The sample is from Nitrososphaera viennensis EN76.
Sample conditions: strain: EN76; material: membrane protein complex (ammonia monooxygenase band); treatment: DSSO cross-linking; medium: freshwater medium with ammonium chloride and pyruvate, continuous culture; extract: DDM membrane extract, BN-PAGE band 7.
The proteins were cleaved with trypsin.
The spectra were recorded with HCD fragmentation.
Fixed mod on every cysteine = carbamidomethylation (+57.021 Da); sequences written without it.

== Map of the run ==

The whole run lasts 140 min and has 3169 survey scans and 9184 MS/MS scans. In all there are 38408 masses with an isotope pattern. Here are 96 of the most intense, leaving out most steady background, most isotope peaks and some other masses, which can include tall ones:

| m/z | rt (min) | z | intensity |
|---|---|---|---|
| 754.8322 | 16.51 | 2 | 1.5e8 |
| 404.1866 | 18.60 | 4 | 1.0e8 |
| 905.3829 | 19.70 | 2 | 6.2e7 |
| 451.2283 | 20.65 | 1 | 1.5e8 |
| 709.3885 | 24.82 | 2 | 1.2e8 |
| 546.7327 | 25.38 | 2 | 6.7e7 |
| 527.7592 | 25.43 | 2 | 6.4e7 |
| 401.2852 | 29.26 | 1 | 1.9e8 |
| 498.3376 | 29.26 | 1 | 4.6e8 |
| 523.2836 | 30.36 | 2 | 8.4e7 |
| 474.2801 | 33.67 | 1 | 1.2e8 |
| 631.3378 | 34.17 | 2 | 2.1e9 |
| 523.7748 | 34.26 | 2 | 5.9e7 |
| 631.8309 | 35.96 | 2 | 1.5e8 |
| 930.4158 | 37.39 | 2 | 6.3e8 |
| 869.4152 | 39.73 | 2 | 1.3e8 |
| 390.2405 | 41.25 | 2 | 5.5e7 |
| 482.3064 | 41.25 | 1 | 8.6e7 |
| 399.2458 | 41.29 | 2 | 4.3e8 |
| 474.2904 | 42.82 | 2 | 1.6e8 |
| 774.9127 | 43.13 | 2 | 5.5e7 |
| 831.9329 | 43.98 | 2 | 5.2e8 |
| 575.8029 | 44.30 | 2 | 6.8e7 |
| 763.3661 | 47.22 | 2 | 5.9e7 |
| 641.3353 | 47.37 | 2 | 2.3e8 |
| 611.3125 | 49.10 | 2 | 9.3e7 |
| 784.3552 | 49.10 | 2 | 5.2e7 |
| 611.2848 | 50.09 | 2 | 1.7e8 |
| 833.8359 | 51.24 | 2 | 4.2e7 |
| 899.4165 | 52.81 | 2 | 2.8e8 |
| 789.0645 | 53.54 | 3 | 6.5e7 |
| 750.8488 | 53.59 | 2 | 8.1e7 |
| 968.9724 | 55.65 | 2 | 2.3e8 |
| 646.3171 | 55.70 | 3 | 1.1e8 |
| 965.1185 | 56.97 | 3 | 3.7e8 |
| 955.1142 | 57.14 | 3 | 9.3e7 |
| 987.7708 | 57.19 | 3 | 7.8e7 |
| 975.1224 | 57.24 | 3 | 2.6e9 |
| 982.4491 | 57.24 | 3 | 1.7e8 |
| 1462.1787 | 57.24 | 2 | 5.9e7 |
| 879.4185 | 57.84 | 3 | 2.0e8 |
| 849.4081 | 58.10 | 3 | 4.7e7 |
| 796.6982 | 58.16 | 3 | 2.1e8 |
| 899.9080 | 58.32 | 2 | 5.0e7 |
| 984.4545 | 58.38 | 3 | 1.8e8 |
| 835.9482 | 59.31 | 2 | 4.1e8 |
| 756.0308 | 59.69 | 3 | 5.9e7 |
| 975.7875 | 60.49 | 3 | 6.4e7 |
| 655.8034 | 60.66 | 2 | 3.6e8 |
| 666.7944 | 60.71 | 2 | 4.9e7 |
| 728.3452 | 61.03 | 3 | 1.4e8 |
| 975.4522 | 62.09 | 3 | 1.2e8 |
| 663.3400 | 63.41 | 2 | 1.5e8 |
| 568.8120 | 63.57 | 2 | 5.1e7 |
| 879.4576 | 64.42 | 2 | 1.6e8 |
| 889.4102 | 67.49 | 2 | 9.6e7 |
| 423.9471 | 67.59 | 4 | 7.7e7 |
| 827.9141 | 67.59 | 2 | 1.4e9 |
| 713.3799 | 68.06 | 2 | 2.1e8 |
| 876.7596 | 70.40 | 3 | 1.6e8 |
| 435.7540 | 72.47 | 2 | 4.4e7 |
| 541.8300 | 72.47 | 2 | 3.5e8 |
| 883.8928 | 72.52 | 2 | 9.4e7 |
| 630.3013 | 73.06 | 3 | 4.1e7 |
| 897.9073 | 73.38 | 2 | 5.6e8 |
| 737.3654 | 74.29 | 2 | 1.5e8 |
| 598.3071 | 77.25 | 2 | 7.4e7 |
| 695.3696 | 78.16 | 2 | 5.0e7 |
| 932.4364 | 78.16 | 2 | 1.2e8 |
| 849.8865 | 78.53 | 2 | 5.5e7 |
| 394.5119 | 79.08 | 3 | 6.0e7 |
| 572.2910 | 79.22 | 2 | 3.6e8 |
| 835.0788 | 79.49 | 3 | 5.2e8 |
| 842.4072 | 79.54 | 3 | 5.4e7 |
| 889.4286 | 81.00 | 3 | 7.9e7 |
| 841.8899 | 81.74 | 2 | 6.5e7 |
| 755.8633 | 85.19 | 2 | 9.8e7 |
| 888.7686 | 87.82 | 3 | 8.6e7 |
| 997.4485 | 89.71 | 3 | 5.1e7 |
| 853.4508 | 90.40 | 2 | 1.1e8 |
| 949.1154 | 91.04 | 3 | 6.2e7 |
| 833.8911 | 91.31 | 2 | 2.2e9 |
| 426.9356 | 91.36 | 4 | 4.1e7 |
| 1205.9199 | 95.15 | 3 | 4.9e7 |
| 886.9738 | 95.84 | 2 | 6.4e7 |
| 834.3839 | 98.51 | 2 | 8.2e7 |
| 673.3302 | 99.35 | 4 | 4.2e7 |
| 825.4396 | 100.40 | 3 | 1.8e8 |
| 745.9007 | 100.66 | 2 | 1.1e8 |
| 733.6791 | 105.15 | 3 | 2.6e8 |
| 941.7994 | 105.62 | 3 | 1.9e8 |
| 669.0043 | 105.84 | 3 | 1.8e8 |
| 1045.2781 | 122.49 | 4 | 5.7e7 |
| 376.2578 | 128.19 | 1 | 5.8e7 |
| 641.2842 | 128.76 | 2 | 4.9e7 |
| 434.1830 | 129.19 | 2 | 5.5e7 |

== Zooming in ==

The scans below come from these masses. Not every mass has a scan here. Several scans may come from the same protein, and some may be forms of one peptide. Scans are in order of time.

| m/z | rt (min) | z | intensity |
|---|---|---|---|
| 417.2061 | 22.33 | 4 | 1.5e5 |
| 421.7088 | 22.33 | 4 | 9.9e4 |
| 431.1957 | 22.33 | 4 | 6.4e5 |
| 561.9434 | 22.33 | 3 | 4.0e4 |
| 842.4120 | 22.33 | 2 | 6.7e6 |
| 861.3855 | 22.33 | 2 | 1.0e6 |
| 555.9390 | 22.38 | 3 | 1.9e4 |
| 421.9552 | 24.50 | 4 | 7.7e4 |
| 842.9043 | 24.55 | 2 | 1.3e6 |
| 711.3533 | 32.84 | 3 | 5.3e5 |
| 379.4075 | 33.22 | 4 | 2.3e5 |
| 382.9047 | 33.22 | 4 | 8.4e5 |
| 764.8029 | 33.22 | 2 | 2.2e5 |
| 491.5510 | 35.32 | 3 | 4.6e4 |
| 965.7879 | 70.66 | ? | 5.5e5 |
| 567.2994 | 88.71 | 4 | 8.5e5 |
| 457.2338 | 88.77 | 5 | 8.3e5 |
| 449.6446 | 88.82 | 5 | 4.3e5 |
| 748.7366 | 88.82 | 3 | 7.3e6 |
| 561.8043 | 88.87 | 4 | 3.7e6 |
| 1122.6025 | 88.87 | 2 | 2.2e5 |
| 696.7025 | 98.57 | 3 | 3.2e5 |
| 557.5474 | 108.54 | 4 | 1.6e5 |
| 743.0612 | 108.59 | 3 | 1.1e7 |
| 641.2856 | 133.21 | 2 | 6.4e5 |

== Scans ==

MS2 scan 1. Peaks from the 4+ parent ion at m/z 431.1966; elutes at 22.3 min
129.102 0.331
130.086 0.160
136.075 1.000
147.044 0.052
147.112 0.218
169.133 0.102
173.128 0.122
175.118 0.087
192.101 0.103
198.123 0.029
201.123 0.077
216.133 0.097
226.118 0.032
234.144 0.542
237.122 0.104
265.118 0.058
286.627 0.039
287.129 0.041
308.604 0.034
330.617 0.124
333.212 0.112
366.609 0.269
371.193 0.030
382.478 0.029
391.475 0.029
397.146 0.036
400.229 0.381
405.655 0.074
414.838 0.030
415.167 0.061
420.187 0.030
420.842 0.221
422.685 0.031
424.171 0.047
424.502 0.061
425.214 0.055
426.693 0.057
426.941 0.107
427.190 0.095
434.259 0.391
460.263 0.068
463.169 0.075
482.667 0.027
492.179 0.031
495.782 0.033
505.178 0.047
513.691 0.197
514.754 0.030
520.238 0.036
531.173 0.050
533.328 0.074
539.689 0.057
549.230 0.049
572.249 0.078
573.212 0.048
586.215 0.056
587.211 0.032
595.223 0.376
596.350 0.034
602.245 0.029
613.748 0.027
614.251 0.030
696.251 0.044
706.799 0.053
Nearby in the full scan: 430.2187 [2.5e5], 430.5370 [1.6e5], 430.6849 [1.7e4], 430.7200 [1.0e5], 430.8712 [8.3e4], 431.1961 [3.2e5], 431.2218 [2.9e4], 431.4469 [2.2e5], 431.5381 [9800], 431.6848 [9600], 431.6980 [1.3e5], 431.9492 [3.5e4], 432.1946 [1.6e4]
Shortlist:
- YTDQADASGNKVTVSK plus a potassium ion in place of a proton (+37.956 Da), site not determined (90%)
Source protein: Uncharacterized protein (NVIE_016740, A0A060HS03)
Fragment matches: 129.102: y1-18, 130.086: y1-17, 136.075: imm Y, 147.112: y1, 173.128: internal VT-28, 201.123: internal VT, 216.133: y2-18, 234.144: y2, 237.122: a2, 265.118: b2, 333.212: y3, 426.693: precursor-18^4, 426.941: precursor-17^4, 427.190: precursor-17^4 13C, 434.259: y4, 460.263: y9^2, 495.782: y10^2, 520.238: y15^3, 533.328: y5, 586.215: b11-18^2, 595.223: b11^2

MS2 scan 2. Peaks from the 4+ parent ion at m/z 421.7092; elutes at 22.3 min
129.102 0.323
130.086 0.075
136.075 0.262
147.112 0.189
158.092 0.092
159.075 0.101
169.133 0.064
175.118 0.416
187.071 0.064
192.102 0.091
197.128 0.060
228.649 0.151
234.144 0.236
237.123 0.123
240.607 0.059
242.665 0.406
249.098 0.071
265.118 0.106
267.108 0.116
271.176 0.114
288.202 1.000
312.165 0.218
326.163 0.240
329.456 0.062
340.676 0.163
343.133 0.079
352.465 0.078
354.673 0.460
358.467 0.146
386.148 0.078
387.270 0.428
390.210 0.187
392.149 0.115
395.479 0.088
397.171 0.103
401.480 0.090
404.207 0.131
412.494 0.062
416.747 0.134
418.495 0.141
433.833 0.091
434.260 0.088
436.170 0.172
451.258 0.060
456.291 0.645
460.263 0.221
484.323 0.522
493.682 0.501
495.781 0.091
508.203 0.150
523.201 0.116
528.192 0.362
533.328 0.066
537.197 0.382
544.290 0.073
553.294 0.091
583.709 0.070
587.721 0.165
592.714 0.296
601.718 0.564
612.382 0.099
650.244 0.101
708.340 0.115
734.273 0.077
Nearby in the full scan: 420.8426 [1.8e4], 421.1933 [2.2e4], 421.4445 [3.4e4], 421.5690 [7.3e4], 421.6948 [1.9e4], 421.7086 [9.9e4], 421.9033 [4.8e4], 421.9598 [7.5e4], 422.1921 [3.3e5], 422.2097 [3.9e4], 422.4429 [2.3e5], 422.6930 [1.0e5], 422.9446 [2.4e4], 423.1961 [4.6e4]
Relative to scan 1, this peptide measures about 37.95 Da lighter. Recurring here: that scan's b2, y1, y2, y4, y5, y9^2 and y10^2.
Shortlist:
- YTDQADASGNKVTVSK (99%)
Source protein: Uncharacterized protein (NVIE_016740, A0A060HS03)
Fragment matches: 129.102: y1-18, 130.086: y1-17, 136.075: imm Y, 147.112: y1, 234.144: y2, 237.123: a2, 265.118: b2, 416.747: y8^2, 434.260: y4, 451.258: y9-18^2, 460.263: y9^2, 495.781: y10^2, 508.203: b4, 533.328: y5, 544.290: y11-18^2, 553.294: y11^2

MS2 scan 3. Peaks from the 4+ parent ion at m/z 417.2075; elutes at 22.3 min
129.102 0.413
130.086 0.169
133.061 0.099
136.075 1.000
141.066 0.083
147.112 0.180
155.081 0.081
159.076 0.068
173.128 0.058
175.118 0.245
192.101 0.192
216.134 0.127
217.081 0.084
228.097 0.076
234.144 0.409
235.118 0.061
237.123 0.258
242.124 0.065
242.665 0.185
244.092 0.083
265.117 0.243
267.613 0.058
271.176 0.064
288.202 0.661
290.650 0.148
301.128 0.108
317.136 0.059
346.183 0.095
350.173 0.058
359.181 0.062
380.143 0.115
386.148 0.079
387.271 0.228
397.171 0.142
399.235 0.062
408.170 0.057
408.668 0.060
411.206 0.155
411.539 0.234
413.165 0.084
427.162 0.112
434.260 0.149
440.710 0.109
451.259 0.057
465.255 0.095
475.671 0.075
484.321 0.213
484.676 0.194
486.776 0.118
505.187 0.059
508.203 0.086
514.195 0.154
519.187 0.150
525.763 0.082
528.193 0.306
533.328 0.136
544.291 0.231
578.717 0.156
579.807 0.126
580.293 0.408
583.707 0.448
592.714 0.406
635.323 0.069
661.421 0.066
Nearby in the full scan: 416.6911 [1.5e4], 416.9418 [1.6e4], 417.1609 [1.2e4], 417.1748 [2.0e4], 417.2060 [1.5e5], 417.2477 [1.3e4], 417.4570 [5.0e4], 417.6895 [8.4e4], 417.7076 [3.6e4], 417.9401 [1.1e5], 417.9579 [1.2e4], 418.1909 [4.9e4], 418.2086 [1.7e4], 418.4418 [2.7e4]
Against scan 2, this peptide measures about 18.01 Da lighter. Shared peaks include scan 2's b2, b4, y1, y2, y4 and y5. Moved by the same mass, divided by the ion's charge: that scan's y9^2 to 451.259, y10^2 to 486.776, y11^2 to 544.291.
Shortlist:
- YTDQADAS(-18.01)GNKVTVSK (85%)
Source protein: Uncharacterized protein (NVIE_016740, A0A060HS03)
Fragment matches: 129.102: y1-18, 130.086: y1-17, 136.075: imm Y, 147.112: y1, 216.134: y2-18, 234.144: y2, 237.123: a2, 265.117: b2, 380.143: b3, 399.235: internal GNKV, 434.260: y4, 451.259: y9^2, 486.776: y10^2, 508.203: b4, 533.328: y5, 544.291: y11^2, 579.807: y12^2, 635.323: y13-17^2, 661.421: y6

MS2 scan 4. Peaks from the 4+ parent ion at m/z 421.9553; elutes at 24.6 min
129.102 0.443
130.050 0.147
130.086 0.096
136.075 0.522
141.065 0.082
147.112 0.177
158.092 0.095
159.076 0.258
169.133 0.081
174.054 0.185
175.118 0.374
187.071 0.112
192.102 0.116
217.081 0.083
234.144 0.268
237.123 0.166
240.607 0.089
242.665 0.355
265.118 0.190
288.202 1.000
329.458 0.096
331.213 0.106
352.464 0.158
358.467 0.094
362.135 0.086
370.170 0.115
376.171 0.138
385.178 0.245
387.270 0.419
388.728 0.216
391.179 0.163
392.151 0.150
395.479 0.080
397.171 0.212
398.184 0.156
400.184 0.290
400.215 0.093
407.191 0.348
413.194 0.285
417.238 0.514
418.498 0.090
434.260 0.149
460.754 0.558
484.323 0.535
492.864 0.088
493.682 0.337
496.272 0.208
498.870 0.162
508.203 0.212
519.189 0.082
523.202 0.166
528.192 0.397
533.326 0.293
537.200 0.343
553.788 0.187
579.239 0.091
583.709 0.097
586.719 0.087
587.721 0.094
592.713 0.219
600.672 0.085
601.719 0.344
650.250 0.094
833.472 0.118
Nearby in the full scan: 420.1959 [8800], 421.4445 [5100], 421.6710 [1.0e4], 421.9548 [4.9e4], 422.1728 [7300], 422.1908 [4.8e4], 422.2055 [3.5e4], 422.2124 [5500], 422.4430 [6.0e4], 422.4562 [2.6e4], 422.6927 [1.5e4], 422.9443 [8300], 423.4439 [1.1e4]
Against scan 2, the neutral mass is about 0.98 Da heavier. Shared peaks include scan 2's b2, b4, y1, y2, y4 and y5. Moved by the same mass, divided by the ion's charge: that scan's y8^2 to 417.238, y9^2 to 460.754, y10^2 to 496.272, y11^2 to 553.788.
Shortlist:
- YTDQADASGN(+0.98)KVTVSK (99%)
Source protein: Uncharacterized protein (NVIE_016740, A0A060HS03)
Fragment matches: 129.102: y1-18, 130.086: y1-17, 136.075: imm Y, 147.112: y1, 234.144: y2, 237.123: a2, 265.118: b2, 331.213: y6^2, 362.135: b3-18, 388.728: y7^2, 400.215: internal GN(+0.98)KV, 417.238: y8^2, 434.260: y4, 460.754: y9^2, 496.272: y10^2, 508.203: b4, 533.326: y5, 553.788: y11^2, 579.239: b5, 833.472: y8

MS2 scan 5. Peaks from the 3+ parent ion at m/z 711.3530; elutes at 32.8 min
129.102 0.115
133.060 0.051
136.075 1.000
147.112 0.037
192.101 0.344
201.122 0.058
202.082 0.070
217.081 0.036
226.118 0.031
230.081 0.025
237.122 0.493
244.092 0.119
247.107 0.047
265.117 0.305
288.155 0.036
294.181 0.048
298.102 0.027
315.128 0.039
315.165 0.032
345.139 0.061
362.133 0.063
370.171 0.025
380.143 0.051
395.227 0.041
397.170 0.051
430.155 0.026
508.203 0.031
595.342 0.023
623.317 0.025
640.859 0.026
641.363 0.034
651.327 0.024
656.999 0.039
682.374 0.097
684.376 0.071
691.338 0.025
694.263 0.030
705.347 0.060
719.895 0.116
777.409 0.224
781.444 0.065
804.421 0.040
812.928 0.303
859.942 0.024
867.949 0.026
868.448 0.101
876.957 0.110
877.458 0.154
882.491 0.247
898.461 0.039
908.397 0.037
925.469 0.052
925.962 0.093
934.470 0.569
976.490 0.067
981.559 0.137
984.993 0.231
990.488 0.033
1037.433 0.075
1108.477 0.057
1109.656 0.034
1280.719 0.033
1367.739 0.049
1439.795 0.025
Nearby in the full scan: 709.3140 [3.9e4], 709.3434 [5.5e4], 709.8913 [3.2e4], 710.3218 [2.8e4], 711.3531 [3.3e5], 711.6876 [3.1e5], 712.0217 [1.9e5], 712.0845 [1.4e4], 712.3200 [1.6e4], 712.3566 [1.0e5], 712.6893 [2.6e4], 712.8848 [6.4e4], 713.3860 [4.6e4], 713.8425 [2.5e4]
Against scan 2, the neutral mass is about 448.23 Da heavier. The peaks in common include scan 2's b2, b4 and y1. Moved by the same mass, divided by the ion's charge: scan 2's y2 to 682.374 (y5 here), y4 to 882.491 (y7 here), y5 to 981.559 (y8 here), y8^2 to 640.859 (y11^2 here), y9^2 to 684.376 (y12^2 here).
Shortlist:
- YTDQADASGNKVTVSK(+72.02)TFK (75%)
Source protein: Uncharacterized protein (NVIE_016740, A0A060HS03), if the peptide is right
Fragment matches: 129.102: y1-18, 136.075: imm Y, 147.112: y1, 201.122: internal VT, 217.081: internal TD, 237.122: a2, 244.092: internal DQ, 247.107: b2-18, 265.117: b2, 288.155: internal SK(+72.02), 294.181: y2, 315.128: internal DQA, 345.139: internal TDQ, 362.133: b3-18, 380.143: b3, 395.227: y3, 430.155: internal DQAD, 508.203: b4, 595.342: y4, 623.317: y17^3, 640.859: y11^2, 641.363: y11^2 13C, 656.999: y18^3, 682.374: y5, 684.376: y12^2, 694.263: b6, 705.347: precursor-18^3, 719.895: y13^2, 777.409: y14^2, 781.444: y6, 804.421: y15-17^2, 812.928: y15^2, 867.949: y16-18^2, 868.448: y16-17^2, 876.957: y16^2, 877.458: y16^2 13C, 882.491: y7, 925.469: y17-18^2, 925.962: y17-17^2, 934.470: y17^2, 981.559: y8, 984.993: y18^2, 1109.656: y9, 1280.719: y11, 1367.739: y12

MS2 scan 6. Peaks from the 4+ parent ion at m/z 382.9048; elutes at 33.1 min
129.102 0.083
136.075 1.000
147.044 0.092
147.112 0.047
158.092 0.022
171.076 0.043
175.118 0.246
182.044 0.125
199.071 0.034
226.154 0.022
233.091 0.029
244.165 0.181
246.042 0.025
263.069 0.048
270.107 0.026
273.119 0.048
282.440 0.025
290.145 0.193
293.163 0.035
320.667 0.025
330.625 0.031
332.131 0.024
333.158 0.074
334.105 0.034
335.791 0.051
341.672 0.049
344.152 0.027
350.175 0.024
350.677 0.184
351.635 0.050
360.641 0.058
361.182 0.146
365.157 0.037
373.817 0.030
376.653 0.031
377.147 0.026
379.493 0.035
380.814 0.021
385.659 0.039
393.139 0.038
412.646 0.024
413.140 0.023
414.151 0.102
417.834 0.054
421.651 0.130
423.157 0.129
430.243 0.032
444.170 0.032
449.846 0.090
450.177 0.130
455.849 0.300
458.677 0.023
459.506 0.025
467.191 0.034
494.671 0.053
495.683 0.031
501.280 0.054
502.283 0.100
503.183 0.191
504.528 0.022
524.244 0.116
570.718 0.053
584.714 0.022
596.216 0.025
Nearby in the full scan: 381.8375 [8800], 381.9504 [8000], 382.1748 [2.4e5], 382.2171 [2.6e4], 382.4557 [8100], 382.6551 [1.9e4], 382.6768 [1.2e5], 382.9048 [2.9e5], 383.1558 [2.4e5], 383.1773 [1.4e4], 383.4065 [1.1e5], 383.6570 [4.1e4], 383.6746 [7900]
Shortlist:
- YNDKYPADYADR with a calcium ion in place of two protons (+37.947 Da) (unlocalised) (90%)
Source protein: Uncharacterized protein (NVIE_016740, A0A060HS03)
Fragment matches: 136.075: imm Y, 158.092: y1-17, 175.118: y1, 273.119: y2-17, 290.145: y2, 344.152: y3-17, 361.182: y3, 379.493: y9^3, 393.139: b3, 414.151: y7-18^2, 417.834: y10^3, 423.157: y7^2, 455.849: y11^3, 494.671: b8-17^2, 495.683: y8-18^2, 503.183: b8^2, 524.244: y4, 584.714: b9^2

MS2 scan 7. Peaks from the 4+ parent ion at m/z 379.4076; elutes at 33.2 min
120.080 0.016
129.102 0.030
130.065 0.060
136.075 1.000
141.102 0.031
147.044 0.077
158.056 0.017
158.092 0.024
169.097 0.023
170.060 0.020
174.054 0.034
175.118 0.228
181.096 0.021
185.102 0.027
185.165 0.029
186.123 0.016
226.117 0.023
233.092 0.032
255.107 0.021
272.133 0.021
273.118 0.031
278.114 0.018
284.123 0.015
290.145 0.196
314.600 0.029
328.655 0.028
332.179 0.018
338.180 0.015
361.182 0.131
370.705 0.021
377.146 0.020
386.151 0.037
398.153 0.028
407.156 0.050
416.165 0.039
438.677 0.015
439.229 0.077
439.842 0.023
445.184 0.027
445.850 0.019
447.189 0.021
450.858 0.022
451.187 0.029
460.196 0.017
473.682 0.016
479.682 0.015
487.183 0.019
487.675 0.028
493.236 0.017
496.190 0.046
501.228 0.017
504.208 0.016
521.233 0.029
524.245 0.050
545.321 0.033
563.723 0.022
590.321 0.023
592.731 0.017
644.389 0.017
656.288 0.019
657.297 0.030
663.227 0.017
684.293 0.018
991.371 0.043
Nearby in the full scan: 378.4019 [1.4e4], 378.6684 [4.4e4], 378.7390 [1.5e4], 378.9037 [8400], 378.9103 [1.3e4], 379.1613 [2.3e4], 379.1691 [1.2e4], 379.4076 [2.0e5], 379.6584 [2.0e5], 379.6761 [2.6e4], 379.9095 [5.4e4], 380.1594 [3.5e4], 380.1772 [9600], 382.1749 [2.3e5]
Against scan 6, this peptide measures about 13.99 Da lighter. The peaks in common include that scan's y1, y2, y3 and y4. Shifted by that mass, divided by the ion's charge: that scan's b8^2 to 496.190, y7^2 to 416.165, y11^3 to 451.187.
Shortlist:
- YNDKYPADYADR, carrying an aluminium ion in place of three protons (+23.958 Da) at an undetermined site (90%)
Source protein: Uncharacterized protein (NVIE_016740, A0A060HS03)
Fragment matches: 136.075: imm Y, 141.102: internal PA-28, 158.092: y1-17, 169.097: internal PA, 175.118: y1, 181.096: y3^2, 272.133: y2-18, 273.118: y2-17, 278.114: b2, 290.145: y2, 361.182: y3, 407.156: y7-18^2, 416.165: y7^2, 451.187: y11^3, 487.183: b8-18^2, 487.675: b8-17^2, 493.236: a4, 496.190: b8^2, 504.208: b4-17, 521.233: b4, 524.245: y4, 663.227: y5, 684.293: b5, 991.371: b8

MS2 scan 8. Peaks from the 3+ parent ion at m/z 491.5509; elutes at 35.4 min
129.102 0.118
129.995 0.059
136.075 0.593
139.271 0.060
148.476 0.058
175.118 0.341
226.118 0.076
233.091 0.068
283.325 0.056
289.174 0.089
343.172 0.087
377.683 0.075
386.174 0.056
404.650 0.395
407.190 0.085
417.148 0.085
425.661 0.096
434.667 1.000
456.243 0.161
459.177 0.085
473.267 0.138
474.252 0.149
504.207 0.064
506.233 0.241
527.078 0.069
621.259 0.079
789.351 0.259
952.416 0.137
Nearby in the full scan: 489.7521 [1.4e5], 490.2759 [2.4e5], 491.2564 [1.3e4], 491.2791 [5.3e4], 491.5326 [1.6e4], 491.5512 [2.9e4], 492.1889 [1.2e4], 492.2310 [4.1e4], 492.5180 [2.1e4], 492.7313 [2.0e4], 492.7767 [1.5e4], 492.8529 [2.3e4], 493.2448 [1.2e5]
Shortlist:
- YNDKYPADYAD(-18.01)R (85%)
Source protein: Uncharacterized protein (NVIE_016740, A0A060HS03)
Fragment matches: 136.075: imm Y, 175.118: y1, 343.172: y3, 386.174: y7-18^2, 407.190: internal DKY, 504.207: b4-17, 506.233: y4, 621.259: y5, 789.351: y7, 952.416: y8

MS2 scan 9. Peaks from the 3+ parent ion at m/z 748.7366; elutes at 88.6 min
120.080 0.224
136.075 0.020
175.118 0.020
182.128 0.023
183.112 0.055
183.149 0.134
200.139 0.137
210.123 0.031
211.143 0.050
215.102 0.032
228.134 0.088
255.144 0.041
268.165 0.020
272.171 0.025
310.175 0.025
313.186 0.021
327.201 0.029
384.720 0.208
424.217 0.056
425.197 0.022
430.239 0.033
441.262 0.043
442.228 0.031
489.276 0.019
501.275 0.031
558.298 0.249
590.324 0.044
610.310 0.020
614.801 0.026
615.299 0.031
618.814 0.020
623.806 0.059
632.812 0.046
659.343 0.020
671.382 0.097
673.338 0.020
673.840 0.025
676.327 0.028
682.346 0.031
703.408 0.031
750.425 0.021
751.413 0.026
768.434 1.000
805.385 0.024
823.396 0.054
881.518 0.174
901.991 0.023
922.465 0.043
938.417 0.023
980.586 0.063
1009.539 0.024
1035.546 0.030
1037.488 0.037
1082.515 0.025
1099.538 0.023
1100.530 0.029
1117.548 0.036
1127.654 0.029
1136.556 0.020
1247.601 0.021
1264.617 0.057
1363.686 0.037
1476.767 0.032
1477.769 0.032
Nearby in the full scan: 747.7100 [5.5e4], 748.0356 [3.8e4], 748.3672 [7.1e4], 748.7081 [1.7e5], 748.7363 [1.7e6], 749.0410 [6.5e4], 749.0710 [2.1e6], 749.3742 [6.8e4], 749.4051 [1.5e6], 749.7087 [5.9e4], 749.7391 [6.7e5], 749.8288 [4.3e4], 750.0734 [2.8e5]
Shortlist:
- QVVDPSKDFTFVLPIGASAPR (99%)
Source protein: Uncharacterized protein (NVIE_016740, A0A060HS03)
Fragment matches: 120.080: imm F, 175.118: y1, 183.149: internal LP-28, 200.139: a2, 210.123: b2-18, 211.143: internal LP, 215.102: internal VD, 228.134: b2, 255.144: y2-17, 268.165: internal PIG, 272.171: y2, 310.175: b3-17, 313.186: internal PSK, 327.201: b3, 384.720: y8^2, 424.217: b4-18, 425.197: b4-17, 430.239: y4, 441.262: y9^2, 442.228: b4, 501.275: y5, 558.298: y6, 623.806: b11-18^2, 632.812: b11^2, 671.382: y7, 673.338: b12-18^2, 673.840: b12-18^2 13C, 676.327: internal PSKDFT, 682.346: b12^2, 750.425: y8-18, 751.413: y8-17, 768.434: y8, 881.518: y9, 901.991: y17^2, 980.586: y10, 1035.546: b20^2, 1099.538: b10-18, 1100.530: b10-17, 1117.548: b10, 1127.654: y11, 1247.601: b11-17, 1264.617: b11, 1363.686: b12, 1476.767: b13, 1477.769: b13 13C

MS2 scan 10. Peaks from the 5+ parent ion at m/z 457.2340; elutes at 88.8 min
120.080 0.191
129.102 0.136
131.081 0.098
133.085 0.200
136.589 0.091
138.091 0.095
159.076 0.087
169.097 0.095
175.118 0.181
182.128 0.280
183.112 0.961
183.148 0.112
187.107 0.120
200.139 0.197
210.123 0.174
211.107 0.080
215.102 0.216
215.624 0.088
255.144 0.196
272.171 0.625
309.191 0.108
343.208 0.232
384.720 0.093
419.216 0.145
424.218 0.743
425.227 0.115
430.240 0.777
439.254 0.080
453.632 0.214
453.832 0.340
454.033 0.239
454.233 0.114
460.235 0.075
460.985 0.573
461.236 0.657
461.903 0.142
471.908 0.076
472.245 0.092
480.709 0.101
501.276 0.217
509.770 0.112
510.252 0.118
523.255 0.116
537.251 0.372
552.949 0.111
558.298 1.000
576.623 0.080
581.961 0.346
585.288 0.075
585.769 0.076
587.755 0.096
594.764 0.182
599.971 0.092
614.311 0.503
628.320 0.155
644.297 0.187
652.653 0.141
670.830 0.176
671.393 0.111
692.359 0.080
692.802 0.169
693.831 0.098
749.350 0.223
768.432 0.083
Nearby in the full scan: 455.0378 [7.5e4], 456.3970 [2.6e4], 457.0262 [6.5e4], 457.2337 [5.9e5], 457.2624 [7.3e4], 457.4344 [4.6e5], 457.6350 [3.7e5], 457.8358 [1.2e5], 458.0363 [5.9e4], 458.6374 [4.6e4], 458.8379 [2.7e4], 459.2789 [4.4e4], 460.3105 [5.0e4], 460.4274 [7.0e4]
Shortlist: not identified

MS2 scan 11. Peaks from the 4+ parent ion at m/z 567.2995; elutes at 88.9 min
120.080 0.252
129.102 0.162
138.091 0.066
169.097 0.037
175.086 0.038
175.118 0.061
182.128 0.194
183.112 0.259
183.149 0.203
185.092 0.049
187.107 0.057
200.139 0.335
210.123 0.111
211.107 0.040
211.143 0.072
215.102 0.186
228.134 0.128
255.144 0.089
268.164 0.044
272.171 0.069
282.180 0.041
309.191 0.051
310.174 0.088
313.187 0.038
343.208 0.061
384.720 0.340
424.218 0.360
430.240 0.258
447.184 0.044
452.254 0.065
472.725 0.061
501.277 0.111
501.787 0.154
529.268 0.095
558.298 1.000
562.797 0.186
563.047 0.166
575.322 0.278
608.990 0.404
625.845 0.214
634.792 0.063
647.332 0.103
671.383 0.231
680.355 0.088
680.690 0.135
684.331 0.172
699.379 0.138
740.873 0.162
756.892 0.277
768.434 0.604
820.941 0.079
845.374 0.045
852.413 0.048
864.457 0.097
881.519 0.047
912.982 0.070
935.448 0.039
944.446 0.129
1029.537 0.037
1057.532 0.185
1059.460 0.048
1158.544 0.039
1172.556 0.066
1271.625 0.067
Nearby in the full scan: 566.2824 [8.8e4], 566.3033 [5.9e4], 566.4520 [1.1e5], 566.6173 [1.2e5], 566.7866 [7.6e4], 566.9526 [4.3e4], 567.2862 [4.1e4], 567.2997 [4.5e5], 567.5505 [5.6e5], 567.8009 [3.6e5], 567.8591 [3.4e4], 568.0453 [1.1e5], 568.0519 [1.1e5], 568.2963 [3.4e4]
Shortlist: no peptide assigned

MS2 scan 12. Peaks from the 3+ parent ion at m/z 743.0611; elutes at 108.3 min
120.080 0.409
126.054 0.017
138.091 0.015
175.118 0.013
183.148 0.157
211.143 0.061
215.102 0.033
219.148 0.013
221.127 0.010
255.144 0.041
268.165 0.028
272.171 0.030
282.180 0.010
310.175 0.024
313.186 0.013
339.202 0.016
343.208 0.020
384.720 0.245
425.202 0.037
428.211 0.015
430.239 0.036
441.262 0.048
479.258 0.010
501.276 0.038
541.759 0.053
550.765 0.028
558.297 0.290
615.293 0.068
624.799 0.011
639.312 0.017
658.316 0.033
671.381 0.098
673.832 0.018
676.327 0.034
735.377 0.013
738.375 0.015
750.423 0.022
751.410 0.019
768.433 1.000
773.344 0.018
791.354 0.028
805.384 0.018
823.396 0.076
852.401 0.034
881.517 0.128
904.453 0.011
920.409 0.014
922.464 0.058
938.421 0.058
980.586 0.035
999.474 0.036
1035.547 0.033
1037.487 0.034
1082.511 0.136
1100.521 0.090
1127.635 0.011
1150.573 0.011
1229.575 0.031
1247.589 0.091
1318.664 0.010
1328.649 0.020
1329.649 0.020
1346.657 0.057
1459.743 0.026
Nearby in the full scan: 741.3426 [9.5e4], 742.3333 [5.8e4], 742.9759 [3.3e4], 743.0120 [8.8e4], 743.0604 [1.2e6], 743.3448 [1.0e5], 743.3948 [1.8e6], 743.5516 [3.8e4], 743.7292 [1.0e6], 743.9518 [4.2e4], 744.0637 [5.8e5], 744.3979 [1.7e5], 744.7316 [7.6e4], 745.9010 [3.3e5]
Relative to scan 9, the neutral mass is about 17.03 Da lighter. The peaks in common include scan 9's y5, y6, y7, y8, y8^2, y9, y9^2 and y10. Shifted by that mass: that scan's b3 to 310.175, b4 to 425.202, b10 to 1100.521, b11 to 1247.589, b12 to 1346.657.
Shortlist:
- (-17.03)-QVVDPSKDFTFVLPIGASAPR (99%)
Source protein: Uncharacterized protein (NVIE_016740, A0A060HS03)
Fragment matches: 120.080: imm F, 175.118: y1, 183.148: internal LP-28, 211.143: internal LP, 215.102: internal VD, 255.144: y2-17, 268.165: internal PIG, 272.171: y2, 282.180: a3, 310.175: b3, 313.186: internal PSK, 339.202: internal PIGA, 343.208: y3, 384.720: y8^2, 425.202: b4, 428.211: internal DPSK, 430.239: y4, 441.262: y9^2, 501.276: y5, 541.759: b10-18^2, 550.765: b10^2, 558.297: y6, 615.293: b11-18^2, 671.381: y7, 673.832: b12^2, 676.327: internal PSKDFT, 750.423: y8-18, 751.410: y8-17, 768.433: y8, 852.401: b8, 881.517: y9, 980.586: y10, 999.474: b9, 1082.511: b10-18, 1100.521: b10, 1229.575: b11-18, 1247.589: b11, 1318.664: a12, 1328.649: b12-18, 1329.649: b12-18 13C, 1346.657: b12, 1459.743: b13

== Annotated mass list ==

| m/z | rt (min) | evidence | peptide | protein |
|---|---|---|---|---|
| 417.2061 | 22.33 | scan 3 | YTDQADAS(-18.01)GNKVTVSK | Uncharacterized protein (A0A060HS03) |
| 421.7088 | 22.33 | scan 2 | YTDQADASGNKVTVSK | Uncharacterized protein (A0A060HS03) |
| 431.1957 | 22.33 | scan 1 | YTDQADASGNKVTVSK with a potassium ion in place of a proton (+37.956 Da); the site is not settled | Uncharacterized protein (A0A060HS03) |
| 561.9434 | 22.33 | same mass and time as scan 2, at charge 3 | YTDQADASGNKVTVSK | Uncharacterized protein (A0A060HS03) |
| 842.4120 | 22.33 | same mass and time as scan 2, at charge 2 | YTDQADASGNKVTVSK | Uncharacterized protein (A0A060HS03) |
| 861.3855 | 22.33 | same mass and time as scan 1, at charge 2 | YTDQADASGNKVTVSK plus a potassium ion in place of a proton (+37.956 Da), site not determined | Uncharacterized protein (A0A060HS03) |
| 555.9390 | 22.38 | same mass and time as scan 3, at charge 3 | YTDQADAS(-18.01)GNKVTVSK | Uncharacterized protein (A0A060HS03) |
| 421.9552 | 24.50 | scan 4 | YTDQADASGN(+0.98)KVTVSK | Uncharacterized protein (A0A060HS03) |
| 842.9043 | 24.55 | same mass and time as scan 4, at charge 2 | YTDQADASGN(+0.98)KVTVSK | Uncharacterized protein (A0A060HS03) |
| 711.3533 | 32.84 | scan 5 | YTDQADASGNKVTVSK(+72.02)TFK (uncertain) | Uncharacterized protein (A0A060HS03), if the peptide is right |
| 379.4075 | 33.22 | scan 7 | YNDKYPADYADR + an aluminium ion in place of three protons (+23.958 Da) (site open) | Uncharacterized protein (A0A060HS03) |
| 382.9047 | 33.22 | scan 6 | YNDKYPADYADR + a calcium ion in place of two protons (+37.947 Da) (site open) | Uncharacterized protein (A0A060HS03) |
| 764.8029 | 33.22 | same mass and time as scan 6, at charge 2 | YNDKYPADYADR + a calcium ion in place of two protons (+37.947 Da) (site open) | Uncharacterized protein (A0A060HS03) |
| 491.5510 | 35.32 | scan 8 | YNDKYPADYAD(-18.01)R | Uncharacterized protein (A0A060HS03) |
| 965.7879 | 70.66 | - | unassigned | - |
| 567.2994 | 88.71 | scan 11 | unassigned | - |
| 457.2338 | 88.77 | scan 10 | unassigned | - |
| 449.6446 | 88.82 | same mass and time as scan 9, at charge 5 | QVVDPSKDFTFVLPIGASAPR | Uncharacterized protein (A0A060HS03) |
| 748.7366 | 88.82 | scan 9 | QVVDPSKDFTFVLPIGASAPR | Uncharacterized protein (A0A060HS03) |
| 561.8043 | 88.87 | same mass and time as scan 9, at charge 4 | QVVDPSKDFTFVLPIGASAPR | Uncharacterized protein (A0A060HS03) |
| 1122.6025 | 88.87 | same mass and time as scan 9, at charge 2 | QVVDPSKDFTFVLPIGASAPR | Uncharacterized protein (A0A060HS03) |
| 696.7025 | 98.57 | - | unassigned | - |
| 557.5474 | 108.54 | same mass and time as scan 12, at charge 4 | (-17.03)-QVVDPSKDFTFVLPIGASAPR | Uncharacterized protein (A0A060HS03) |
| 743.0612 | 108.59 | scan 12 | (-17.03)-QVVDPSKDFTFVLPIGASAPR | Uncharacterized protein (A0A060HS03) |
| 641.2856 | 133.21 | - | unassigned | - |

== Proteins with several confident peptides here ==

- Scans 1, 2, 3, 4, 6, 7, 8, 9 and 12: 3 peptides of Uncharacterized protein (NVIE_016740, A0A060HS03). These scans cover residues 942-957, 1054-1065 and 1068-1088 of its 1202 residues. Scan 5 may belong here too.